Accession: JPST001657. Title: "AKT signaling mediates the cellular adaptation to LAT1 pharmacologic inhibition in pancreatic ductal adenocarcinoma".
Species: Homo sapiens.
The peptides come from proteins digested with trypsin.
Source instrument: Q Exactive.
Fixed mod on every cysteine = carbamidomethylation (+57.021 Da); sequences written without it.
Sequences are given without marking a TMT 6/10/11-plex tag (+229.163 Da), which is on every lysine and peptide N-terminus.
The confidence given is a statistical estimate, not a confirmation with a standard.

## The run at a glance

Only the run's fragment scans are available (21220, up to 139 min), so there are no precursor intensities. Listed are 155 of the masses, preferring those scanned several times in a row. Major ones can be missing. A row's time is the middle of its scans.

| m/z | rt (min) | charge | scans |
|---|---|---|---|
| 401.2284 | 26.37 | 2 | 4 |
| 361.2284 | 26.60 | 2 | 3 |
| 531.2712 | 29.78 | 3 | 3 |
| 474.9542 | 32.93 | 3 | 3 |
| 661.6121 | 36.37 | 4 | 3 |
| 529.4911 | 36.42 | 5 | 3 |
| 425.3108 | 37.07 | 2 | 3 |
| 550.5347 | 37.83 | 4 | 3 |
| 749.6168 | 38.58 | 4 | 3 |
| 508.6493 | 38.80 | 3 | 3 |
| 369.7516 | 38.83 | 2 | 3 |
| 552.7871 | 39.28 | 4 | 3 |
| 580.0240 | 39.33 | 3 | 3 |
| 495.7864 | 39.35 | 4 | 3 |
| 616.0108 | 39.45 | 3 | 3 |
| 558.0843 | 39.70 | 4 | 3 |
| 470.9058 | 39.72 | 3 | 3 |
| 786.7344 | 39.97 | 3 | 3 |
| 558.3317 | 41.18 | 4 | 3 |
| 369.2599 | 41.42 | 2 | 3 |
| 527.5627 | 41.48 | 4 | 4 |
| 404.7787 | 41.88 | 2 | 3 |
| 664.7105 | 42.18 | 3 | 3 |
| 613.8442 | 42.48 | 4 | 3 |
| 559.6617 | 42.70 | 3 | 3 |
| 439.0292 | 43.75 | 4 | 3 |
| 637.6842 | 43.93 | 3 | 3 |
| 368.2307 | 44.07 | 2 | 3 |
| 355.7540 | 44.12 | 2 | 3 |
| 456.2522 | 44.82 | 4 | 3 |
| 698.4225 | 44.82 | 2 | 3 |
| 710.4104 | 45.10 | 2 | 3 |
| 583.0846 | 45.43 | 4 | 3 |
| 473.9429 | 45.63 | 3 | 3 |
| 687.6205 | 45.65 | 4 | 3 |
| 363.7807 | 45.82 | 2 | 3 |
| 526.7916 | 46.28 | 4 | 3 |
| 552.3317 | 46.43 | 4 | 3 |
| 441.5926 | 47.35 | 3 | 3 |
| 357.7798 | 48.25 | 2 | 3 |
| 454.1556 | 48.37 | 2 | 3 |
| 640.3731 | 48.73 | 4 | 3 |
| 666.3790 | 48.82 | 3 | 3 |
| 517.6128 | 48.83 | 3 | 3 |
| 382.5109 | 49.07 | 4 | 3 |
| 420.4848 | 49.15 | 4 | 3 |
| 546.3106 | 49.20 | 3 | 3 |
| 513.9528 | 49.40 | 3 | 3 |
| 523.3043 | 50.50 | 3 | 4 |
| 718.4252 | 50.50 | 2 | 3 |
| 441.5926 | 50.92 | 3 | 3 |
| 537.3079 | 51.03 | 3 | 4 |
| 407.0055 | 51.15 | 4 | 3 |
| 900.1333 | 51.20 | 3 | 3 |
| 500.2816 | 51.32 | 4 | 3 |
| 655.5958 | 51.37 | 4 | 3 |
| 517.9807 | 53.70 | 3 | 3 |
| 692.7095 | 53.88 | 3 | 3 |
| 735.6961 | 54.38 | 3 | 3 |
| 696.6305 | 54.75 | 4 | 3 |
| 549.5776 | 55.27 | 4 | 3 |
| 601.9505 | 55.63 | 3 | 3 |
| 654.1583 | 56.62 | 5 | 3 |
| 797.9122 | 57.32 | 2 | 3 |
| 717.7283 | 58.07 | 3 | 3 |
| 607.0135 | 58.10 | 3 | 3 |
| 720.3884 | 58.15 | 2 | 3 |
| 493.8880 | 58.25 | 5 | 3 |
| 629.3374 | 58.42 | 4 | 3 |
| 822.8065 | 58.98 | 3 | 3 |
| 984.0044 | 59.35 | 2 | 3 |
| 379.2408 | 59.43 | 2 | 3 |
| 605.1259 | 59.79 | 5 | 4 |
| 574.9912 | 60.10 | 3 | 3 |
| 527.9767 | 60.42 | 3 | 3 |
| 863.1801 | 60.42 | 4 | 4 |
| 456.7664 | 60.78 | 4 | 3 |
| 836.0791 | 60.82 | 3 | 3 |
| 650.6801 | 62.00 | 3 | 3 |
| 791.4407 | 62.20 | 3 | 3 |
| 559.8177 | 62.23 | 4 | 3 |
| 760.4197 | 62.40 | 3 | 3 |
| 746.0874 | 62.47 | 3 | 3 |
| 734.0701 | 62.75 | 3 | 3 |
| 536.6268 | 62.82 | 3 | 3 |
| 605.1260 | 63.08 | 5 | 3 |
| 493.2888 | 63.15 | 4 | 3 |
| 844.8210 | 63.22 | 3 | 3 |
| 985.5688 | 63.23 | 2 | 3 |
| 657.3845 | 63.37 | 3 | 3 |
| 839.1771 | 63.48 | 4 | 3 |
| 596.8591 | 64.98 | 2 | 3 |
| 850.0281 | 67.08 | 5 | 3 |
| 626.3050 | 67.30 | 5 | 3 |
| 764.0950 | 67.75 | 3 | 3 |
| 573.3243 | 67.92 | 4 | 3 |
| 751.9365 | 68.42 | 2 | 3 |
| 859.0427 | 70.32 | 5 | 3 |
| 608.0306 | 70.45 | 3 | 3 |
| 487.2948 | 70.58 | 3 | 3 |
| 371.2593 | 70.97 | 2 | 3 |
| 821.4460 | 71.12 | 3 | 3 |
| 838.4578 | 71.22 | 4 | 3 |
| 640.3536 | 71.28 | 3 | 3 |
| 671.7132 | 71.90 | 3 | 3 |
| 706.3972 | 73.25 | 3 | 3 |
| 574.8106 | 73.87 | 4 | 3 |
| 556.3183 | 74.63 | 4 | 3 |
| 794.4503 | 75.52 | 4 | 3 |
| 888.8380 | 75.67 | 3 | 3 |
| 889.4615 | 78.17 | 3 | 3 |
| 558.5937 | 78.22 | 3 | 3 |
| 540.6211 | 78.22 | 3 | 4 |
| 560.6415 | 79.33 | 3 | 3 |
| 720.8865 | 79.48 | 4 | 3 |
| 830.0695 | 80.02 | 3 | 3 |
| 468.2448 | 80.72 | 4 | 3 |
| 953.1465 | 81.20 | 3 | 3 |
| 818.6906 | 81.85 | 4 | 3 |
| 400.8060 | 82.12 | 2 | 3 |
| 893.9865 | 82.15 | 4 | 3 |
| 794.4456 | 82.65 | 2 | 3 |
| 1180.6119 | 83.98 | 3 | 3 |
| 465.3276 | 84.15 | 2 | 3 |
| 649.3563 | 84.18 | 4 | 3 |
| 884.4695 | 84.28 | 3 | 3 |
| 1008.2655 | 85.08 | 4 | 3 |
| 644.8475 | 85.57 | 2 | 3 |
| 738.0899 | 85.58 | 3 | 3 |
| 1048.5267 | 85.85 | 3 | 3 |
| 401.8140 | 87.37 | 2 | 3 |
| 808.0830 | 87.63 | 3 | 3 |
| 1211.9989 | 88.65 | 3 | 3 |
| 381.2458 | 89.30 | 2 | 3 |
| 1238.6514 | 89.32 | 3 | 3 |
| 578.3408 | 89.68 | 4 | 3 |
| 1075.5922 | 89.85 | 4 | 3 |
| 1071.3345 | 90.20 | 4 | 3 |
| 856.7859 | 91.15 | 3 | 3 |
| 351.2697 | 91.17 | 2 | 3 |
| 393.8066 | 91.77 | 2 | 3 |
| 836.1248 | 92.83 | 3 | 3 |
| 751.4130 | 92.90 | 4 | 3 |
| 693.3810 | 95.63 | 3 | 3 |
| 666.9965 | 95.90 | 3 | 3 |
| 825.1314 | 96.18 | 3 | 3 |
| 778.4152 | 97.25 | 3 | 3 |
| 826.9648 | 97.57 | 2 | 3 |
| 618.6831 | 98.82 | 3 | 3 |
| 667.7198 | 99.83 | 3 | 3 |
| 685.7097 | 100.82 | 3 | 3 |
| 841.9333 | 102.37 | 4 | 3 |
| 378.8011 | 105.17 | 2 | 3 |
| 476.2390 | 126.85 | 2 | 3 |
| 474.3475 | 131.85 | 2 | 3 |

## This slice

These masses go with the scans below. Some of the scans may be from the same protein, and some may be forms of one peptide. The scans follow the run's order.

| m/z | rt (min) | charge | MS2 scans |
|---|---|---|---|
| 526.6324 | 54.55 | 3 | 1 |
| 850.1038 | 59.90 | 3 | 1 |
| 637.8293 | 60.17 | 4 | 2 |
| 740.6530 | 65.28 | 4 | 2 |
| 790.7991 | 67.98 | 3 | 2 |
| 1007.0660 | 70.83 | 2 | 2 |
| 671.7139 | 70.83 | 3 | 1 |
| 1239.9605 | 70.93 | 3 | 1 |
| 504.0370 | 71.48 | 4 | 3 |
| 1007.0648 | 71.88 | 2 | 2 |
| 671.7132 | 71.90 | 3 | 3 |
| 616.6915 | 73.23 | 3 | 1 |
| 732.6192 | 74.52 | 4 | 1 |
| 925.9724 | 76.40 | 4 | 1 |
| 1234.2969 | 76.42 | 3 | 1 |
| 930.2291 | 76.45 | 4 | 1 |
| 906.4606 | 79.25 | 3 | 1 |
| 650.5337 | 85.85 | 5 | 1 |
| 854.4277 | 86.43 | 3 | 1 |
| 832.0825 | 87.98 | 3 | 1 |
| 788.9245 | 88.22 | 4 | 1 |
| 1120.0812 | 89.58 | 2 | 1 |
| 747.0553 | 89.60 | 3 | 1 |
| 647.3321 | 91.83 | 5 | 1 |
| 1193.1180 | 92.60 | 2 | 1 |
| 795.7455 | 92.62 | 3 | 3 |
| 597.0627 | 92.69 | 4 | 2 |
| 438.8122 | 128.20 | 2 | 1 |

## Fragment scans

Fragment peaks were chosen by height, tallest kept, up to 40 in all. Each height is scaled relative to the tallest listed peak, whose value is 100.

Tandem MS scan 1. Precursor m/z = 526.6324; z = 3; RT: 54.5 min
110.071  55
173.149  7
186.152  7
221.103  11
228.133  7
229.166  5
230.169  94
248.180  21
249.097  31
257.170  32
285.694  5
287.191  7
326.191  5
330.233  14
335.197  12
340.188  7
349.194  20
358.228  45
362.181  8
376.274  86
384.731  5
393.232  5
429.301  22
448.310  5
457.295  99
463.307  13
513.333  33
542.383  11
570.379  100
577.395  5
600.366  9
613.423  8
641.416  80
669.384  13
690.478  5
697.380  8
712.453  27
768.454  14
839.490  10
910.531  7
Plausible peptides:
1. GAVLAAVS[Phospho]SHK, probability 0.95
Source protein: Peripheral plasma membrane protein CASK (CASK, O14936)
Assignments:
110.07  Imm-H
230.17  whole tag
257.17  y2(2+)
287.19  b1
330.23  a2
335.20  y4-H3PO4(2+)
358.23  b2
376.27  y1
384.73  y5-H3PO4(2+)
429.30  a3
457.30  b3
513.33  y2
542.38  a4
570.38  b4
600.37  y3
613.42  a5
641.42  b5
669.38  y4-H3PO4
712.45  b6
768.45  y5-H3PO4
839.49  y6-H3PO4
910.53  y7-H3PO4

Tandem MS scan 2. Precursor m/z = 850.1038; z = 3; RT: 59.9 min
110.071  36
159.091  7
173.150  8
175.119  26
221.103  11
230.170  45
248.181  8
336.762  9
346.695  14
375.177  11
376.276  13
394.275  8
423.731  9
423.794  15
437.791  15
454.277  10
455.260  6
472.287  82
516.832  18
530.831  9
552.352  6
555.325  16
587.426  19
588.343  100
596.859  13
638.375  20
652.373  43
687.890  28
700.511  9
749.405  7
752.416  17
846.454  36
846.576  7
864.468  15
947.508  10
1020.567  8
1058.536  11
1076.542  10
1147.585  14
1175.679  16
Plausible peptides:
1. KLSSWDQAETPGHT[Phospho]PSLR, probability 0.99
Source protein: Splicing factor 3B subunit 1 (SF3B1, O75533)
Assignments:
110.07  Imm-H
159.09  Imm-W
175.12  y1
230.17  whole tag
346.70  y6-H3PO4(2+)
394.28  b3(2+)
423.73  y8-H3PO4(2+)
437.79  b4(2+)
454.28  y4-H2O
455.26  y4-NH3
472.29  y4
530.83  b5(2+)
555.33  y5-H3PO4
587.43  b1
588.34  b6(2+)
652.37  b7(2+)
687.89  b8(2+)
700.51  b2
749.41  y7-H3PO4
752.42  b9(2+)
846.45  y8-H3PO4
947.51  y9-H3PO4
1076.54  y10-H3PO4
1147.59  y11-H3PO4
1175.68  b6

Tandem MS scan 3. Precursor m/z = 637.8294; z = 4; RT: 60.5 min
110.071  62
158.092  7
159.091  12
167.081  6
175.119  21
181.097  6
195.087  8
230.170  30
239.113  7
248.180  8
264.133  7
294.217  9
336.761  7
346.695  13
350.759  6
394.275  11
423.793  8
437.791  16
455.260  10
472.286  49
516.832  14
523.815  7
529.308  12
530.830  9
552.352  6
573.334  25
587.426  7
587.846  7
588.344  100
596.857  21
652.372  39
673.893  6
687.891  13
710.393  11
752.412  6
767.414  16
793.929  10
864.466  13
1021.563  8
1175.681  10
The same neutral mass as scan 2, at another charge. A modification may sit on another residue here, which would move the fragments between the two sites. Recurring here: scan 2's b5(2+), b6, b6(2+), b7(2+), b8(2+), b9(2+), y1 and y4.
Plausible peptides:
1. KLSSWDQAET[Phospho]PGHTPSLR, probability 0.99
Source protein: Splicing factor 3B subunit 1 (SF3B1, O75533)
Assignments:
110.07  Imm-H
158.09  y1-NH3
159.09  Imm-W
175.12  y1
195.09  int GH
230.17  whole tag
239.11  int HT
294.22  b1(2+)
346.70  y6-H2O(2+)
350.76  b2(2+)
394.28  b3(2+)
437.79  b4(2+)
455.26  y4-NH3
472.29  y4
530.83  b5(2+)
573.33  y5
587.43  b1
588.34  b6(2+)
652.37  b7(2+)
687.89  b8(2+)
710.39  y6
752.41  b9(2+)
767.41  y7
793.93  b10-H3PO4(2+)
864.47  y8
1175.68  b6

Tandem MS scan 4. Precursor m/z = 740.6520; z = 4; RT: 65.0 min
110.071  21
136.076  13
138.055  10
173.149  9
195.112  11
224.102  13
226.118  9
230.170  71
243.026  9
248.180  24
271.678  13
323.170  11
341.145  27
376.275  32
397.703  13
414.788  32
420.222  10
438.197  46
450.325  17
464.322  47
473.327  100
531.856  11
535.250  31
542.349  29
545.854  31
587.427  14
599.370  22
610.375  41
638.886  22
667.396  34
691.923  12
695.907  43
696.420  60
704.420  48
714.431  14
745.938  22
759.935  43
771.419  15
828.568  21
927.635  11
Plausible peptides:
1. KLQVYEGGGQPPPQDLPGS[Phospho]PK, probability 0.99
Source protein: Kinesin-like protein KIF18B (KIF18B, Q86Y91)
Assignments:
136.08  Imm-Y
195.11  int PP
226.12  int QP
230.17  whole tag
271.68  y3-H3PO4(2+)
323.17  int QPP
341.15  int PQD
376.28  y1
397.70  y5(2+)
414.79  b3(2+)
420.22  int QPPP
438.20  int PPQD
464.32  b4(2+)
473.33  y2
535.25  int PPPQD
542.35  y3-H3PO4
545.85  b5(2+)
587.43  b1
599.37  y4-H3PO4
610.38  b6(2+)
638.89  b7(2+)
667.40  b8(2+)
695.91  b9(2+)
696.42  y5-H3PO4
759.94  b10(2+)
828.57  b3
927.64  b4

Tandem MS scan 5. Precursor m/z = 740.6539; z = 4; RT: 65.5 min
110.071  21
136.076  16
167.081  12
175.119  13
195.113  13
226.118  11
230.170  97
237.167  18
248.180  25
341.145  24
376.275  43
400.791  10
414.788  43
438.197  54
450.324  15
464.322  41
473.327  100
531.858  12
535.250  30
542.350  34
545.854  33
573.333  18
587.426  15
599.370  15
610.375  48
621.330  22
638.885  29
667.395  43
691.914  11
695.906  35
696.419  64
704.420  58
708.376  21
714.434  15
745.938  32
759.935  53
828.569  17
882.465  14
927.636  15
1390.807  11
The same precursor as scan 4. Recurring here: scan 4's b5(2+), b6(2+), b7(2+), b8(2+), b9(2+), b10(2+), y1 and y2.
Plausible peptides:
1. KLQVYEGGGQPPPQDLPGS[Phospho]PK, probability 0.99
Source protein: Kinesin-like protein KIF18B (KIF18B, Q86Y91)
Assignments:
136.08  Imm-Y
195.11  int PP
226.12  int QP
230.17  whole tag
237.17  y2(2+)
341.15  int PQD
376.28  y1
414.79  b3(2+)
438.20  int PPQD
464.32  b4(2+)
473.33  y2
535.25  int PPPQD
542.35  y3-H3PO4
545.85  b5(2+)
587.43  b1
599.37  y4-H3PO4
610.38  b6(2+)
638.89  b7(2+)
667.40  b8(2+)
695.91  b9(2+)
696.42  y5-H3PO4
759.94  b10(2+)
828.57  b3
927.64  b4
1390.81  b9

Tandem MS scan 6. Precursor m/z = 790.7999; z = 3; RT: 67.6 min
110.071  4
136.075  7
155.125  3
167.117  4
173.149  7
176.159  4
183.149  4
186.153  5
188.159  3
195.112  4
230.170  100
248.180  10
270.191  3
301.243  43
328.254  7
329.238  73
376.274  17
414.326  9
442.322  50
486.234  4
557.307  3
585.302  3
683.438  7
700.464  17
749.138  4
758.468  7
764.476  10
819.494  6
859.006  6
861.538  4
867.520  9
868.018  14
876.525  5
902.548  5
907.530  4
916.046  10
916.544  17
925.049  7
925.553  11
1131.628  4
Plausible peptides:
1. VLPPPAGYVPIRT[Phospho]PARK, probability 0.90
Source protein: Splicing factor 3B subunit 1 (SF3B1, O75533)
Assignments:
136.08  Imm-Y
167.12  int PP-CO
195.11  int PP
230.17  whole tag
270.19  int IR
301.24  a1
329.24  b1
376.27  y1
414.33  a2
442.32  b2
486.23  int PPAGY
585.30  int PPAGYV
683.44  y4-NH3
700.46  y4
861.54  b7
867.52  y14-H3PO4(2+)
868.02  y14-H3PO4(2+) isotope
916.05  y15-H3PO4(2+)
916.54  y15-H3PO4(2+) isotope

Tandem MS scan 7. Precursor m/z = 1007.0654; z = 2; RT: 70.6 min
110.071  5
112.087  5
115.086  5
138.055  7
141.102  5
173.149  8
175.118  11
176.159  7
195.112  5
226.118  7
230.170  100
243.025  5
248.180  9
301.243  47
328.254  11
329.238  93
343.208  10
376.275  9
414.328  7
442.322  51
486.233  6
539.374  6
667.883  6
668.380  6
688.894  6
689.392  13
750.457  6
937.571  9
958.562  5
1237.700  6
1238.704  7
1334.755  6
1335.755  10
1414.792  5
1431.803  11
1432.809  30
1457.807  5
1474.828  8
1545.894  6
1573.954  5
Against scan 6, this peptide measures about 357.26 Da lighter. Shared peaks include that scan's b1 and b2. Shifted by that mass: that scan's y4 to 343.21 (y3 here).
Plausible peptides:
1. VLPPPAGYVPIRT[Phospho]PAR, probability 0.90
Source protein: Splicing factor 3B subunit 1 (SF3B1, O75533)
Assignments:
112.09  Imm-R-NH3
175.12  y1
195.11  int PP
226.12  int PAG
230.17  whole tag
301.24  a1
329.24  b1
343.21  y3
414.33  a2
442.32  b2
486.23  int PPAGY
539.37  b3
688.89  y13-H3PO4(2+)

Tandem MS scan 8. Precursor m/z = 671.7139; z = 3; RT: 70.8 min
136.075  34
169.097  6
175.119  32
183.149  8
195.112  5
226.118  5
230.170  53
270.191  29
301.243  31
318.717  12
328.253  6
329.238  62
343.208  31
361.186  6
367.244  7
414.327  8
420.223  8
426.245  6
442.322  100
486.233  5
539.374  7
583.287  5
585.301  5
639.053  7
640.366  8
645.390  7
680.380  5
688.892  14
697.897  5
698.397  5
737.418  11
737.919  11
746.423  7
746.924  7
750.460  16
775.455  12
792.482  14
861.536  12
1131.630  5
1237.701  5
The same neutral mass as scan 7, at another charge and at about the same time. Shared peaks include scan 7's b1, b2, b3, y1 and y3.
Plausible peptides:
1. VLPPPAGYVPIRT[Phospho]PAR, probability 0.99
Source protein: Splicing factor 3B subunit 1 (SF3B1, O75533)
Assignments:
136.08  Imm-Y
169.10  int PA
175.12  y1
195.11  int PP
226.12  int PAG
230.17  whole tag
270.19  int IR
301.24  a1
329.24  b1
343.21  y3
367.24  int PIR
414.33  a2
420.22  int PPPAG
426.25  y4-H3PO4
442.32  b2
486.23  int PPAGY
539.37  b3
583.29  int PPPAGY
585.30  int PPAGYV
639.05  prec-H3PO4(3+)
640.37  y12-H3PO4(2+)
688.89  y13-H3PO4(2+)
737.42  y14-H3PO4(2+)
737.92  y14-H3PO4(2+) isotope
792.48  y7-H3PO4
861.54  b7

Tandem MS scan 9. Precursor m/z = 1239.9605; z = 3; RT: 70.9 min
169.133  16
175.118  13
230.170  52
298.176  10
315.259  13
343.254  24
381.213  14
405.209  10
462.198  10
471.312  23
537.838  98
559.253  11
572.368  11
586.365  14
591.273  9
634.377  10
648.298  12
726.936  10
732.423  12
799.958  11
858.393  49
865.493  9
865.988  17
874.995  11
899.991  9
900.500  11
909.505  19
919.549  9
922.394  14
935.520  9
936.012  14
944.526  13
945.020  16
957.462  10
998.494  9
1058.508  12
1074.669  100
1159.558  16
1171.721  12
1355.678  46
Plausible peptides:
1. LQYKT[Phospho]PPPSYNSALAQPVTTVPSM[Oxidation]GETER with an M+1 precursor, probability 0.90
Source protein: UV radiation resistance-associated gene protein (UVRAG, Q9P2Y5)
Assignments:
175.12  y1
230.17  whole tag
298.18  int PVT
315.26  a1
343.25  b1
405.21  y3
462.20  int PSYN
471.31  b2
537.84  b5-H3PO4(2+)
559.25  int PPSYN
586.37  b6-H3PO4(2+)
591.27  y5
634.38  b3
726.94  b9-H3PO4(2+)
858.39  y8-CH4SO
865.49  b11-H3PO4(2+)
865.99  b11-H3PO4(2+) isotope
922.39  y8
944.53  b13-H3PO4(2+)
945.02  b13-H3PO4(2+) isotope
957.46  y9-CH4SO
1058.51  y10-CH4SO
1074.67  b5-H3PO4
1159.56  y11-CH4SO
1171.72  b6-H3PO4
1355.68  y13-CH4SO

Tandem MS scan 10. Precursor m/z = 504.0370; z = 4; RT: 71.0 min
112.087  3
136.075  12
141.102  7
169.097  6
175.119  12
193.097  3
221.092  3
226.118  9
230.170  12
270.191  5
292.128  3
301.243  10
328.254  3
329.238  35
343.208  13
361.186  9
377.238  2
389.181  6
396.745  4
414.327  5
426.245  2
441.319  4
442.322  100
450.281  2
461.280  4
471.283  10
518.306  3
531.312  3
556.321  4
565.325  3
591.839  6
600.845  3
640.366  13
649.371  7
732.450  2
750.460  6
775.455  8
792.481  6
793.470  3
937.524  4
The same neutral mass as scan 8, in a different charge state and at about the same time. Recurring here: scan 8's b1, b2, y1 and y3.
Plausible peptides:
1. VLPPPAGYVPIRT[Phospho]PAR, probability 0.99
Source protein: Splicing factor 3B subunit 1 (SF3B1, O75533)
Assignments:
112.09  Imm-R-NH3
136.08  Imm-Y
141.10  int PA-CO
169.10  int PA
175.12  y1
193.10  int GY-CO
221.09  int GY
226.12  int PAG
230.17  whole tag
270.19  int IR
292.13  int AGY
301.24  a1
329.24  b1
343.21  y3
389.18  int PAGY
396.75  y7-H3PO4(2+)
414.33  a2
426.25  y4-H3PO4
442.32  b2
556.32  y10-H3PO4(2+)
591.84  y11-H3PO4(2+)
640.37  y12-H3PO4(2+)
792.48  y7-H3PO4

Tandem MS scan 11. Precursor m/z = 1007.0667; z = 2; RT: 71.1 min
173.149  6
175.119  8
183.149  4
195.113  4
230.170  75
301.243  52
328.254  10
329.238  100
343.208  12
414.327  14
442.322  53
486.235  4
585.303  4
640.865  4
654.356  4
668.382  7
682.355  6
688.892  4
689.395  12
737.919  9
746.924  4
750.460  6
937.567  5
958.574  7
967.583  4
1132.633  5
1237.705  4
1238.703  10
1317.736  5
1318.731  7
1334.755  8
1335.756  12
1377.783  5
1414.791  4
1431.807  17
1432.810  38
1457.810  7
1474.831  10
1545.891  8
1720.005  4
Same neutral mass as scan 10, at another charge and at about the same time. Shared peaks include scan 10's b1, b2, y1 and y3.
Plausible peptides:
1. VLPPPAGYVPIRT[Phospho]PAR, probability 0.90
Source protein: Splicing factor 3B subunit 1 (SF3B1, O75533)
Assignments:
175.12  y1
195.11  int PP
230.17  whole tag
301.24  a1
329.24  b1
343.21  y3
414.33  a2
442.32  b2
486.24  int PPAGY
585.30  int PPAGYV
688.89  y13-H3PO4(2+)

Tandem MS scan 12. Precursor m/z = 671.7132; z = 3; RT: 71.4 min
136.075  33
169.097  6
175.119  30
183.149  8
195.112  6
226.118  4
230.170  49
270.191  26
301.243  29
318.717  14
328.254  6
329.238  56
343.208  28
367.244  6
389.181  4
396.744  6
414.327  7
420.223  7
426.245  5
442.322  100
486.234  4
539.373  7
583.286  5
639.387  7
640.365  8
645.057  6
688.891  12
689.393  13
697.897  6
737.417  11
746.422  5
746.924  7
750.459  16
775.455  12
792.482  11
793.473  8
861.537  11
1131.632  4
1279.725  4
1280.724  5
Same neutral mass as scan 11, at another charge and at about the same time. Recurring here: that scan's b1, b2, y1 and y3.
Plausible peptides:
1. VLPPPAGYVPIRT[Phospho]PAR, probability 0.99
Source protein: Splicing factor 3B subunit 1 (SF3B1, O75533)
Assignments:
136.08  Imm-Y
169.10  int PA
175.12  y1
195.11  int PP
226.12  int PAG
230.17  whole tag
270.19  int IR
301.24  a1
329.24  b1
343.21  y3
367.24  int PIR
389.18  int PAGY
396.74  y7-H3PO4(2+)
414.33  a2
420.22  int PPPAG
426.25  y4-H3PO4
442.32  b2
486.23  int PPAGY
539.37  b3
583.29  int PPPAGY
640.37  y12-H3PO4(2+)
688.89  y13-H3PO4(2+)
689.39  y13-H3PO4(2+) isotope
737.42  y14-H3PO4(2+)
792.48  y7-H3PO4
861.54  b7
1279.73  y12-H3PO4
1280.72  y12-H3PO4 isotope

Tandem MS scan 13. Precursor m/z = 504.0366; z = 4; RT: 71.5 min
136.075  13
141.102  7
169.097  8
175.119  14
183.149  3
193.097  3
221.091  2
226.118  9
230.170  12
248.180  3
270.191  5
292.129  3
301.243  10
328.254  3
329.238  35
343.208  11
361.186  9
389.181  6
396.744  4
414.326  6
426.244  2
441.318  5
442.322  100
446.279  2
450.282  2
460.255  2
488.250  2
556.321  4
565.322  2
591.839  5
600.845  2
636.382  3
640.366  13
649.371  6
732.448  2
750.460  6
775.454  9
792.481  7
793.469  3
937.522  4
Same neutral mass as scan 12, at another charge and at about the same time. Shared peaks include that scan's b1, b2, y1 and y3.
Plausible peptides:
1. VLPPPAGYVPIRT[Phospho]PAR, probability 0.99
Source protein: Splicing factor 3B subunit 1 (SF3B1, O75533)
Assignments:
136.08  Imm-Y
141.10  int PA-CO
169.10  int PA
175.12  y1
193.10  int GY-CO
221.09  int GY
226.12  int PAG
230.17  whole tag
270.19  int IR
292.13  int AGY
301.24  a1
329.24  b1
343.21  y3
389.18  int PAGY
396.74  y7-H3PO4(2+)
414.33  a2
426.24  y4-H3PO4
442.32  b2
446.28  y8-H3PO4(2+)
488.25  int PAGYV
556.32  y10-H3PO4(2+)
591.84  y11-H3PO4(2+)
640.37  y12-H3PO4(2+)
792.48  y7-H3PO4

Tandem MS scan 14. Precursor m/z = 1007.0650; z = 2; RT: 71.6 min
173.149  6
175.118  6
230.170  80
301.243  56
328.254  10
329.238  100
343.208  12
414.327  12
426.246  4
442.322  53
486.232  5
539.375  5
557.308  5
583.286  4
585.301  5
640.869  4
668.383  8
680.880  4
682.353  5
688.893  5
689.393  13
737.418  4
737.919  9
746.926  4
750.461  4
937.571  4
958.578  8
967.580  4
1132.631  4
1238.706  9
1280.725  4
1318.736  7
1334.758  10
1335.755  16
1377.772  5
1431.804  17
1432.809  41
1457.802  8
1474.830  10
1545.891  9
The same precursor as scan 7. Recurring here: that scan's b1, b2, b3, y1 and y3.
Plausible peptides:
1. VLPPPAGYVPIRT[Phospho]PAR, probability 0.90
Source protein: Splicing factor 3B subunit 1 (SF3B1, O75533)
Assignments:
175.12  y1
230.17  whole tag
301.24  a1
329.24  b1
343.21  y3
414.33  a2
426.25  y4-H3PO4
442.32  b2
486.23  int PPAGY
539.38  b3
583.29  int PPPAGY
585.30  int PPAGYV
688.89  y13-H3PO4(2+)
737.42  y14-H3PO4(2+)

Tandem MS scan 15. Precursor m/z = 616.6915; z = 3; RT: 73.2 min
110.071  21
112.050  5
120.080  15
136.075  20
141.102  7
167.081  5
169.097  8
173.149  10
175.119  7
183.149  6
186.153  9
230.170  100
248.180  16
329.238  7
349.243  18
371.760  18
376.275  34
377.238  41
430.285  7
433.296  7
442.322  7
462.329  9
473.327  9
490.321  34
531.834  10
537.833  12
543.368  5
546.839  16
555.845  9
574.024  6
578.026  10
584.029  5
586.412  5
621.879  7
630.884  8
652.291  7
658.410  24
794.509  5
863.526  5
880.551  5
Plausible peptides:
1. FIPAPPSS[Phospho]PLRK, probability 0.70
2. FIPAPPS[Phospho]SPLRK, probability 0.20
Source protein: CCR4-NOT transcription complex subunit 10 (CNOT10, Q9H9A5)
Assignments (best match):
120.08  Imm-F
230.17  whole tag
349.24  a1
371.76  y4(2+)
376.28  y1
377.24  b1
462.33  a2
490.32  b2
546.84  y8-H3PO4(2+)
584.03  prec-H3PO4(3+)
630.88  y10-H3PO4(2+)
658.41  b4

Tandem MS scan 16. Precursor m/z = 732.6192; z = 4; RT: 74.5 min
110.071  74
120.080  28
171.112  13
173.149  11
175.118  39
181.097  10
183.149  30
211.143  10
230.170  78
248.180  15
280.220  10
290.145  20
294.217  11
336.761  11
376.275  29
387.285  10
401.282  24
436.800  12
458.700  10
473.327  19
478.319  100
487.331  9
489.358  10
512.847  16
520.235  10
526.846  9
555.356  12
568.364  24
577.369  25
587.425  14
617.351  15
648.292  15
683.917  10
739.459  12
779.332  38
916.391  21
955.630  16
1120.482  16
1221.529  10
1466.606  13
Plausible peptides:
1. KLTAT[Phospho]PTPLGGMTGFHMQTEDR, probability 0.95
Source protein: Splicing factor 3B subunit 1 (SF3B1, O75533)
Assignments:
110.07  Imm-H
120.08  Imm-F
171.11  int LG
175.12  y1
183.15  int PL-CO
211.14  int PL
230.17  whole tag
290.15  y2
294.22  b1(2+)
401.28  b3(2+)
436.80  b4(2+)
458.70  y7(2+)
478.32  b5-H3PO4(2+)
520.24  y4
526.85  b6-H3PO4(2+)
577.37  b7-H3PO4(2+)
587.43  b1
617.35  b7-H2O(2+)
648.29  y5
739.46  b11-H3PO4(2+)
779.33  y6
916.39  y7
955.63  b5-H3PO4
1120.48  y9
1221.53  y10
1466.61  y13

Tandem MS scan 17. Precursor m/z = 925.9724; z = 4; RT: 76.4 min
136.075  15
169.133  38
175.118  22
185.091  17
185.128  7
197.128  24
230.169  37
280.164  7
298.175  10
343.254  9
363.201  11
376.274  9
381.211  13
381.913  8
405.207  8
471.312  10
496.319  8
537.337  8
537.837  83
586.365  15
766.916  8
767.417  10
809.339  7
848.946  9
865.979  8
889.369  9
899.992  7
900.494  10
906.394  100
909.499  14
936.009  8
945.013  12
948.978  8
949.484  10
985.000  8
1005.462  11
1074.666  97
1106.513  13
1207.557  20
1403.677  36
Plausible peptides:
1. LQYKT[Phospho]PPPSYNSALAQPVTTVPSMGETER, probability 0.90
Source protein: UV radiation resistance-associated gene protein (UVRAG, Q9P2Y5)
Assignments:
136.08  Imm-Y
169.13  int PV-CO
175.12  y1
185.09  int PS
185.13  int AL
197.13  int PV
230.17  whole tag
280.16  int PVT-H2O
298.18  int PVT
343.25  b1
405.21  y3
471.31  b2
496.32  b4(2+)
537.84  b5-H3PO4(2+)
586.37  b6-H3PO4(2+)
766.92  b9-H2O(2+)
767.42  b9-H2O(2+) isotope
809.34  y7
889.37  y8-NH3
906.39  y8
948.98  b12-H2O(2+)
949.48  b12-H2O(2+) isotope
985.00  b13-NH3(2+)
1005.46  y9
1074.67  b5-H3PO4
1106.51  y10
1207.56  y11
1403.68  y13

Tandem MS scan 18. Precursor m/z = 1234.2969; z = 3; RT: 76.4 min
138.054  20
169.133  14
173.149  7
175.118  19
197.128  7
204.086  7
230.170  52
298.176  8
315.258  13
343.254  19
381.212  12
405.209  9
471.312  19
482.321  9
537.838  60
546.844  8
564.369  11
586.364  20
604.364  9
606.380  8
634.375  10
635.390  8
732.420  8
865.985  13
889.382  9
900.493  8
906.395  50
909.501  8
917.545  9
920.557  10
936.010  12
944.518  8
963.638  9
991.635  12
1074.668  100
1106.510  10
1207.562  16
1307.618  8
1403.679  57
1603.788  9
Same neutral mass as scan 17, in a different charge state and at about the same time. Shared peaks include that scan's b1, b2, y1, y3, y8, y10, y11 and y13.
Plausible peptides:
1. LQYKT[Phospho]PPPSYNSALAQPVTTVPSMGETER, probability 0.98
Source protein: UV radiation resistance-associated gene protein (UVRAG, Q9P2Y5)
Assignments:
169.13  int PV-CO
175.12  y1
197.13  int PV
230.17  whole tag
298.18  int PVT
315.26  a1
343.25  b1
405.21  y3
471.31  b2
537.84  b5-H3PO4(2+)
586.36  b6-H3PO4(2+)
606.38  a3
634.38  b3
906.40  y8
944.52  b13-H3PO4(2+)
963.64  a4
991.64  b4
1074.67  b5-H3PO4
1106.51  y10
1207.56  y11
1403.68  y13

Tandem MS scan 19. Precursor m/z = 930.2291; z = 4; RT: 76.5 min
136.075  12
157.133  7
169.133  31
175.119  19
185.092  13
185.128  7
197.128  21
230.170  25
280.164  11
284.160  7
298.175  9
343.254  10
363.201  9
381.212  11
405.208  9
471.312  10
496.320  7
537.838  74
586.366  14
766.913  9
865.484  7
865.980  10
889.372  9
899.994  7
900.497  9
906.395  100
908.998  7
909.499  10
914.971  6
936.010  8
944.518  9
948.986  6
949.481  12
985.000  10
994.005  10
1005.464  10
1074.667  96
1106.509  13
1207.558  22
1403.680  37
Plausible peptides:
1. LQYKTPPPS[Phospho]YNSALAQP[Oxidation]VTTVPSMGETER with an M+1 precursor, probability 0.30
2. LQYKTP[Oxidation]PPS[Phospho]YNSALAQPVTTVPSMGETER with an M+1 precursor, probability 0.20
3. LQYKTPP[Oxidation]PS[Phospho]YNSALAQPVTTVPSMGETER with an M+1 precursor, probability 0.20
4. LQYKTPPP[Oxidation]S[Phospho]YNSALAQPVTTVPSMGETER with an M+1 precursor, probability 0.20
Source protein: UV radiation resistance-associated gene protein (UVRAG, Q9P2Y5)
Assignments (best match):
136.08  Imm-Y
157.13  int AL-CO
169.13  int VP-CO
175.12  y1
185.09  int PS
185.13  int AL
197.13  int VP
230.17  whole tag
280.16  int TVP-H2O
284.16  int VPS
298.18  int TVP
343.25  b1
405.21  y3
471.31  b2
496.32  b4(2+)
537.84  b5-H2O(2+)
586.37  b6-H2O(2+)
766.91  b9-H2O(2+)
865.48  b11-H3PO4(2+)
865.98  b11-H3PO4(2+) isotope
889.37  y8-NH3
906.40  y8
909.00  b12-H3PO4(2+)
909.50  b12-H3PO4(2+) isotope
944.52  b13-H3PO4(2+)
948.99  b12-H2O(2+)
949.48  b12-NH3(2+)
985.00  b13-NH3(2+)
1005.46  y9
1074.67  b5-H2O
1106.51  y10
1207.56  y11

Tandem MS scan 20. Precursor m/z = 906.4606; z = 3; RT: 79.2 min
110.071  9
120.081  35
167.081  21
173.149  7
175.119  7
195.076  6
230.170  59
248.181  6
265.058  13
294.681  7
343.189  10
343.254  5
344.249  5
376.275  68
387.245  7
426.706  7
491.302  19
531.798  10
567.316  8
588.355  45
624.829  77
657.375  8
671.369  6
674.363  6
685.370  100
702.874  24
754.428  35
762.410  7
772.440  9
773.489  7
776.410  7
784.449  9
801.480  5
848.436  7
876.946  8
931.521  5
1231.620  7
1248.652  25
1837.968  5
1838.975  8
Plausible peptides:
1. RQSSIFGGADVGFSGGIPS[Phospho]PDK, probability 0.99
Source protein: UV radiation resistance-associated gene protein (UVRAG, Q9P2Y5)
Assignments:
120.08  Imm-F
230.17  whole tag
265.06  int PS[Phospho]
294.68  y3(2+)
376.28  y1
426.71  y5(2+)
491.30  y2
531.80  b8(2+)
567.32  b9(2+)
588.36  y3
624.83  b10(2+)
657.38  y4-H3PO4
671.37  b4-NH3
674.36  b11(2+)
702.87  b12(2+)
754.43  y5-H3PO4
776.41  b13(2+)
784.45  b5-NH3
801.48  b5
848.44  b15(2+)
876.95  b16(2+)
931.52  b6-NH3
1231.62  b10-NH3
1248.65  b10

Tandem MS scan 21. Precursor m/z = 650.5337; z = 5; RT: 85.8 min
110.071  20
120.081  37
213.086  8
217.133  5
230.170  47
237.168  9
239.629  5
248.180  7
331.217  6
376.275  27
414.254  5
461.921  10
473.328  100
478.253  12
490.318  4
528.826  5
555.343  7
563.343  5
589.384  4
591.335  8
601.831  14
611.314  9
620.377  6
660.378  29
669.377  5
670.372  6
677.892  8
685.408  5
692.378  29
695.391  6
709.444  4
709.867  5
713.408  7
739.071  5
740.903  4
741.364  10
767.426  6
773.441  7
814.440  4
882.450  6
Plausible peptides:
1. TM[Oxidation]IIS[Phospho]PERLDPFADGGKT[Phospho]PDPK, probability 0.99
Source protein: Splicing factor 3B subunit 1 (SF3B1, O75533)
Assignments:
120.08  Imm-F
213.09  int DP
230.17  whole tag
237.17  y2(2+)
331.22  b1
376.28  y1
414.25  b2-CH4SO
473.33  y2
478.25  b2
563.34  a3
591.34  b3
611.31  int PERLD
620.38  y8-H3PO4(2+)
677.89  y9-H3PO4(2+)
685.41  y4
692.38  b10-H3PO4(2+)
713.41  y10-H3PO4(2+)
740.90  b11-H3PO4(2+)
741.36  b10(2+)
773.44  b5-H3PO4
814.44  b12-H3PO4(2+)

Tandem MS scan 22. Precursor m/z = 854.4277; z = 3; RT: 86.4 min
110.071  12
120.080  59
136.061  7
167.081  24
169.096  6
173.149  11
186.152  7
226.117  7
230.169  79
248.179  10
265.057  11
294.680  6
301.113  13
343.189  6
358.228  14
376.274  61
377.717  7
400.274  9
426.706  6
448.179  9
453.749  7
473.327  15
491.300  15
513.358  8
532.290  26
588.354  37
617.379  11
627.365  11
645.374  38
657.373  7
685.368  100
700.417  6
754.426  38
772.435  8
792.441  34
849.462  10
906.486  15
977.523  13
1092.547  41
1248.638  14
Against scan 20, this peptide measures about 156.10 Da lighter. The peaks in common include that scan's y1, y2, y3, y3(2+) and y5(2+). Shifted by that mass: scan 20's b5 to 645.37 (b4 here), b10 to 1092.55 (b9 here).
Plausible peptides:
1. QSSIFGGADVGFSGGIPS[Phospho]PDK, probability 0.99
Source protein: UV radiation resistance-associated gene protein (UVRAG, Q9P2Y5)
Assignments:
120.08  Imm-F
230.17  whole tag
265.06  int PS[Phospho]
294.68  y3(2+)
301.11  int GGAD
358.23  b1
376.27  y1
377.72  y5-H3PO4(2+)
426.71  y5(2+)
491.30  y2
532.29  b3
588.35  y3
617.38  a4
627.37  b4-H2O
645.37  b4
657.37  y4-H3PO4
754.43  y5-H3PO4
792.44  b5
849.46  b6
906.49  b7
977.52  b8
1092.55  b9
1248.64  b11

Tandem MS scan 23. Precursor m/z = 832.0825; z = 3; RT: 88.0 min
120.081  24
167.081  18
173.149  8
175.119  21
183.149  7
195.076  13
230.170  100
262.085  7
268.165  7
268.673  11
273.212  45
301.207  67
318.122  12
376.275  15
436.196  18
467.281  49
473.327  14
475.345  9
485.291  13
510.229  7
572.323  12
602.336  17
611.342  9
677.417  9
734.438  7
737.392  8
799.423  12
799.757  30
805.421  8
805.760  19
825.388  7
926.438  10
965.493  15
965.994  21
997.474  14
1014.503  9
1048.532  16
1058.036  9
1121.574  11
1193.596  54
Plausible peptides:
1. APS[Phospho]PLGPTRDPVATFLETCR, probability 0.99
Source protein: Fanconi anemia core complex-associated protein 100 (FAAP100, Q0VG06)
Assignments:
120.08  Imm-F
175.12  y1
230.17  whole tag
262.09  int TC
268.17  int PLG
273.21  a1
301.21  b1
318.12  y2-NH3
436.20  y3
467.28  b3-H3PO4
602.34  b10-H3PO4(2+)
677.42  b5-H3PO4
734.44  b6-H3PO4
799.42  prec-H3PO4(3+)
799.76  prec-H3PO4(3+) isotope
825.39  y6
926.44  y7
997.47  y8
1048.53  y19-H3PO4(2+)
1193.60  y10

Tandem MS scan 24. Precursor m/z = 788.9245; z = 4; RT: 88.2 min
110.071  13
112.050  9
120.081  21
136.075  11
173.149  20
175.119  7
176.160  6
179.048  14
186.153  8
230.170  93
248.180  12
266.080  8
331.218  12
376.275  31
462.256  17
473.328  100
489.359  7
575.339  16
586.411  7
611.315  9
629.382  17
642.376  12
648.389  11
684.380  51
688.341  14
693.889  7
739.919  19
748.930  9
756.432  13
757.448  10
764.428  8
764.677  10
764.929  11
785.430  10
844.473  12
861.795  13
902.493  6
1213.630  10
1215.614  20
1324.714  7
Against scan 21, this peptide measures about 95.96 Da lighter. Recurring here: scan 21's b1, y1 and y2.
Plausible peptides:
1. TMIIS[Phospho]PERLDPFADGGKTPDPK, probability 0.90
Source protein: Splicing factor 3B subunit 1 (SF3B1, O75533)
Assignments:
120.08  Imm-F
230.17  whole tag
331.22  b1
376.28  y1
462.26  b2
473.33  y2
575.34  b3
611.32  int PERLD
629.38  y8(2+)
684.38  b10-H3PO4(2+)
757.45  b5-H3PO4
764.43  prec-H3PO4(4+)
764.68  prec-H3PO4(4+) isotope
764.93  prec-H3PO4(4+) 2nd isotope
844.47  y12(2+)

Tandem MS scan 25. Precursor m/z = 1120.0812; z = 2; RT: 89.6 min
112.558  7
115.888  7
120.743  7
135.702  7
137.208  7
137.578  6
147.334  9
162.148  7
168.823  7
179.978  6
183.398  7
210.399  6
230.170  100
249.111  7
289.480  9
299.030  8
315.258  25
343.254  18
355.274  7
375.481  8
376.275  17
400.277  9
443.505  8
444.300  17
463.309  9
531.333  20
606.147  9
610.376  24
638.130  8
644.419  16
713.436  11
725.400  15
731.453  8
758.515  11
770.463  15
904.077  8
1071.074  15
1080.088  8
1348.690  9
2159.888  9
Plausible peptides:
1. ITSLSS[Phospho]SLDTSLDFSK, probability 0.35
2. ITSLSSS[Phospho]LDTSLDFSK, probability 0.30
3. ITSLSSSLDT[Phospho]SLDFSK, probability 0.20
4. ITSLSSSLDTS[Phospho]LDFSK, probability 0.10
Source protein: UV radiation resistance-associated gene protein (UVRAG, Q9P2Y5)
Assignments (best match):
230.17  whole tag
315.26  a1
343.25  b1
376.28  y1
444.30  b2
463.31  y2
531.33  b3
610.38  y3
644.42  b4
713.44  b5-H2O
725.40  y4
731.45  b5

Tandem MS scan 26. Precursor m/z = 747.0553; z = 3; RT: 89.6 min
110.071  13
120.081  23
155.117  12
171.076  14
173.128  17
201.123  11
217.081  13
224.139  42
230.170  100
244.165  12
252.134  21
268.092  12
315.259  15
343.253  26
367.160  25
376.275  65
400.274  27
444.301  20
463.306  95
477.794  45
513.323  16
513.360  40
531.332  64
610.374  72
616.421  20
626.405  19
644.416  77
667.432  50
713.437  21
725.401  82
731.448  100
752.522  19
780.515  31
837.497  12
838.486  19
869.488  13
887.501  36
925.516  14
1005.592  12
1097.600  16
Plausible peptides:
1. ITSLSSS[Phospho]LDTSLDFSK, probability 0.50
2. ITSLSS[Phospho]SLDTSLDFSK, probability 0.40
Source protein: UV radiation resistance-associated gene protein (UVRAG, Q9P2Y5)
Assignments (best match):
120.08  Imm-F
173.13  int SL-CO
201.12  int SL
217.08  int DT
230.17  whole tag
315.26  a1
343.25  b1
376.28  y1
444.30  b2
463.31  y2
513.32  b3-H2O
531.33  b3
610.37  y3
616.42  a4
626.41  b4-H2O
644.42  b4
713.44  b5-H2O
725.40  y4
731.45  b5
838.49  y5
887.50  b7-H3PO4
925.52  y6

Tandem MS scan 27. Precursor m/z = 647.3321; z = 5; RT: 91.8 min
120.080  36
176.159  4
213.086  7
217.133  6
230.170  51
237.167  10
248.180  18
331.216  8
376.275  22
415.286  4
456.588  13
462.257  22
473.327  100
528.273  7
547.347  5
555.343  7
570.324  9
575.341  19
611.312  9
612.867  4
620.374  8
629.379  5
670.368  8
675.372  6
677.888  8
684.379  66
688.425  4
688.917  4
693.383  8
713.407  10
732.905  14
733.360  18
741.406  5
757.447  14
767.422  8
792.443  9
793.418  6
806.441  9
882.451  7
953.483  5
Relative to scan 24, this peptide measures about 79.96 Da heavier. Shared peaks include that scan's b1, b2, b3, y1 and y2.
Plausible peptides:
1. TMIIS[Phospho]PERLDPFADGGKT[Phospho]PDPK, probability 0.99
Source protein: Splicing factor 3B subunit 1 (SF3B1, O75533)
Assignments:
120.08  Imm-F
213.09  int DP
230.17  whole tag
237.17  y2(2+)
331.22  b1
376.28  y1
415.29  int GK
462.26  b2
473.33  y2
547.35  a3
570.32  b8-H3PO4(2+)
575.34  b3
611.31  int PERLD
620.37  y8-H3PO4(2+)
677.89  y9-H3PO4(2+)
684.38  b10-H3PO4(2+)
688.43  b4
713.41  y10-H3PO4(2+)
732.91  b11-H3PO4(2+)
757.45  b5-H3PO4
806.44  b12-H3PO4(2+)

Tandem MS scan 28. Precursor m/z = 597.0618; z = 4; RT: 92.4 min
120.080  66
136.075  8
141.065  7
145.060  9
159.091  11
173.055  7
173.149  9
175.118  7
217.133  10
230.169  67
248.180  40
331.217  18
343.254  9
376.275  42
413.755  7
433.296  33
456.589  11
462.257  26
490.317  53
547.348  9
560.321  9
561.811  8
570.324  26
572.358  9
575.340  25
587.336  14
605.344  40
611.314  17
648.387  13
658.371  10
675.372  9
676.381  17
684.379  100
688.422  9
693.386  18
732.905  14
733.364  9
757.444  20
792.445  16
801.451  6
Compared with scan 24, this peptide measures about 767.45 Da lighter. The peaks in common include scan 24's b1, b2, b3 and y1.
Plausible peptides:
1. TMIIS[Phospho]PERLDPFADGGK, probability 0.99
Source protein: Splicing factor 3B subunit 1 (SF3B1, O75533)
Assignments:
120.08  Imm-F
145.06  int DG-CO
173.06  int DG
230.17  whole tag
331.22  b1
376.28  y1
433.30  y2
462.26  b2
490.32  y3
547.35  a3
570.32  b8-H3PO4(2+)
575.34  b3
587.34  y4-H2O
605.34  y4
611.31  int PERLD
658.37  y5-H2O
676.38  y5
684.38  b10-H3PO4(2+)
688.42  b4
732.91  b11-H3PO4(2+)
733.36  b10(2+)
757.44  b5-H3PO4

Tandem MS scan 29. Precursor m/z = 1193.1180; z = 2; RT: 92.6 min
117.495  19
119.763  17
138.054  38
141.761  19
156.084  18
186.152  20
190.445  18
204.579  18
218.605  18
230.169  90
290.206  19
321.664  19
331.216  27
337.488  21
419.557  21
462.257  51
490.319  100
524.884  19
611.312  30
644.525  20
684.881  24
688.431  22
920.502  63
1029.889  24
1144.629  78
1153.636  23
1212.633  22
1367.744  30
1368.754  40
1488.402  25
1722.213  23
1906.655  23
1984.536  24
The same neutral mass as scan 28, at another charge and at about the same time. Shared peaks include that scan's b1, b2, b4 and y3.
Plausible peptides:
1. TMIIS[Phospho]PERLDPFADGGK, probability 0.90
Source protein: Splicing factor 3B subunit 1 (SF3B1, O75533)
Assignments:
230.17  whole tag
331.22  b1
462.26  b2
490.32  y3
611.31  int PERLD
688.43  b4
920.50  y7
1367.74  b10-H3PO4
1368.75  b10-H3PO4 isotope

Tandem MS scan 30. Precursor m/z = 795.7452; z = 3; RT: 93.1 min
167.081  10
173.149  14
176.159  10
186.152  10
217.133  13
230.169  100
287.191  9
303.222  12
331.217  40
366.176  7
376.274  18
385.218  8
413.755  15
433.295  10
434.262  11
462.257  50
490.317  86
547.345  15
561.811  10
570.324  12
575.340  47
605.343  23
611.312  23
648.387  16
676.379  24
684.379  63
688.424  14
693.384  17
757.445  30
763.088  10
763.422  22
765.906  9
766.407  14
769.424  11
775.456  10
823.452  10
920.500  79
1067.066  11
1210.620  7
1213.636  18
The same neutral mass as scan 28, at another charge. Shared peaks include that scan's b2, b3, b4, y1, y2, y3, y4 and y5.
Plausible peptides:
1. TMIIS[Phospho]PERLDPFADGGK, probability 0.99
Source protein: Splicing factor 3B subunit 1 (SF3B1, O75533)
Assignments:
230.17  whole tag
303.22  a1
331.22  b1
376.27  y1
385.22  int RLD
433.30  y2
434.26  a2
462.26  b2
490.32  y3
547.35  a3
570.32  b8-H3PO4(2+)
575.34  b3
605.34  y4
611.31  int PERLD
676.38  y5
684.38  b10-H3PO4(2+)
688.42  b4
757.45  b5-H3PO4
763.09  prec-H3PO4(3+)
763.42  prec-H3PO4(3+) isotope
765.91  y12(2+)
766.41  y12(2+) isotope
823.45  y6
920.50  y7

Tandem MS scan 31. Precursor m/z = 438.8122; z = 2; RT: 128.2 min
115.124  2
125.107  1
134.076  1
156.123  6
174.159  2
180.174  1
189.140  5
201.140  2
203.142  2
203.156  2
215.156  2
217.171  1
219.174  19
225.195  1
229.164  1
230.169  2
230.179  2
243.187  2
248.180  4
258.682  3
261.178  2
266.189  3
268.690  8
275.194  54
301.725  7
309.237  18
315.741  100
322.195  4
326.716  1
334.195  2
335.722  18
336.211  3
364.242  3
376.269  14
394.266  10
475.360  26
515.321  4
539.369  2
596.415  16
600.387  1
Plausible peptides: none found

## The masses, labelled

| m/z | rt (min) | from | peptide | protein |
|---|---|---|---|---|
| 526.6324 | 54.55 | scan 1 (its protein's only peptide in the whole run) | GAVLAAVS[Phospho]SHK | CASK (rests on one peptide) |
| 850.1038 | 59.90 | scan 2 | KLSSWDQAETPGHT[Phospho]PSLR | SF3B1 |
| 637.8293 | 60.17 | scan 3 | KLSSWDQAET[Phospho]PGHTPSLR | SF3B1 |
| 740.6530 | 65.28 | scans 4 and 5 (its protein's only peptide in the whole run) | KLQVYEGGGQPPPQDLPGS[Phospho]PK | KIF18B (rests on one peptide) |
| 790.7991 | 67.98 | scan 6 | VLPPPAGYVPIRT[Phospho]PARK | SF3B1 |
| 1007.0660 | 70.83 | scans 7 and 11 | VLPPPAGYVPIRT[Phospho]PAR | SF3B1 |
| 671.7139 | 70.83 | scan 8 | VLPPPAGYVPIRT[Phospho]PAR | SF3B1 |
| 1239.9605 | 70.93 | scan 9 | LQYKT[Phospho]PPPSYNSALAQPVTTVPSM[Oxidation]GETER with an M+1 precursor | UVRAG |
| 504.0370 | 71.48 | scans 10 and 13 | VLPPPAGYVPIRT[Phospho]PAR | SF3B1 |
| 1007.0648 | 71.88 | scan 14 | VLPPPAGYVPIRT[Phospho]PAR | SF3B1 |
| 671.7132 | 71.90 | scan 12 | VLPPPAGYVPIRT[Phospho]PAR | SF3B1 |
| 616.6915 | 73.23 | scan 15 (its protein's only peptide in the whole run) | FIPAPPSS[Phospho]PLRK (site uncertain) | CNOT10 (rests on one peptide) |
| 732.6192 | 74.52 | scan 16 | KLTAT[Phospho]PTPLGGMTGFHMQTEDR | SF3B1 |
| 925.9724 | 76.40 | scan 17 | LQYKT[Phospho]PPPSYNSALAQPVTTVPSMGETER | UVRAG |
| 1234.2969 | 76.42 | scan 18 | LQYKT[Phospho]PPPSYNSALAQPVTTVPSMGETER | UVRAG |
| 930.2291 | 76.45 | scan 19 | LQYKTPPPS[Phospho]YNSALAQP[Oxidation]VTTVPSMGETER with an M+1 precursor (site uncertain) | UVRAG |
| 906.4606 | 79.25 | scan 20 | RQSSIFGGADVGFSGGIPS[Phospho]PDK | UVRAG |
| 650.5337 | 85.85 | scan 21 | TM[Oxidation]IIS[Phospho]PERLDPFADGGKT[Phospho]PDPK | SF3B1 |
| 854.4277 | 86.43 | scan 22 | QSSIFGGADVGFSGGIPS[Phospho]PDK | UVRAG |
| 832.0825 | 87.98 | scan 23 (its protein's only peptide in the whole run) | APS[Phospho]PLGPTRDPVATFLETCR | FAAP100 (rests on one peptide) |
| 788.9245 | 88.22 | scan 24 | TMIIS[Phospho]PERLDPFADGGKTPDPK | SF3B1 |
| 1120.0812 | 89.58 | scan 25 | ITSLSS[Phospho]SLDTSLDFSK (site uncertain) | UVRAG |
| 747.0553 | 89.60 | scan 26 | ITSLSSS[Phospho]LDTSLDFSK (site uncertain) | UVRAG |
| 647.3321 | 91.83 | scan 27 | TMIIS[Phospho]PERLDPFADGGKT[Phospho]PDPK | SF3B1 |
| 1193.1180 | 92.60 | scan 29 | TMIIS[Phospho]PERLDPFADGGK | SF3B1 |
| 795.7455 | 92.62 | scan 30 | TMIIS[Phospho]PERLDPFADGGK | SF3B1 |
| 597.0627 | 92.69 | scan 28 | TMIIS[Phospho]PERLDPFADGGK | SF3B1 |
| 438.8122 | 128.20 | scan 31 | no label | - |

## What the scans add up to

- Scans 2, 3, 6, 7, 8, 10, 11, 12, 13, 14, 16, 21, 24, 27, 28, 29 and 30: 6 peptides of Splicing factor 3B subunit 1 (SF3B1, O75533). These scans cover residues 125-146, 214-231 and 414-451 of its 1304 residues.
- Scans 9, 17, 18, 19, 20, 22, 25 and 26: 4 peptides of UV radiation resistance-associated gene protein (UVRAG, Q9P2Y5). These scans cover residues 480-501, 514-542 and 544-559 of its 699 residues.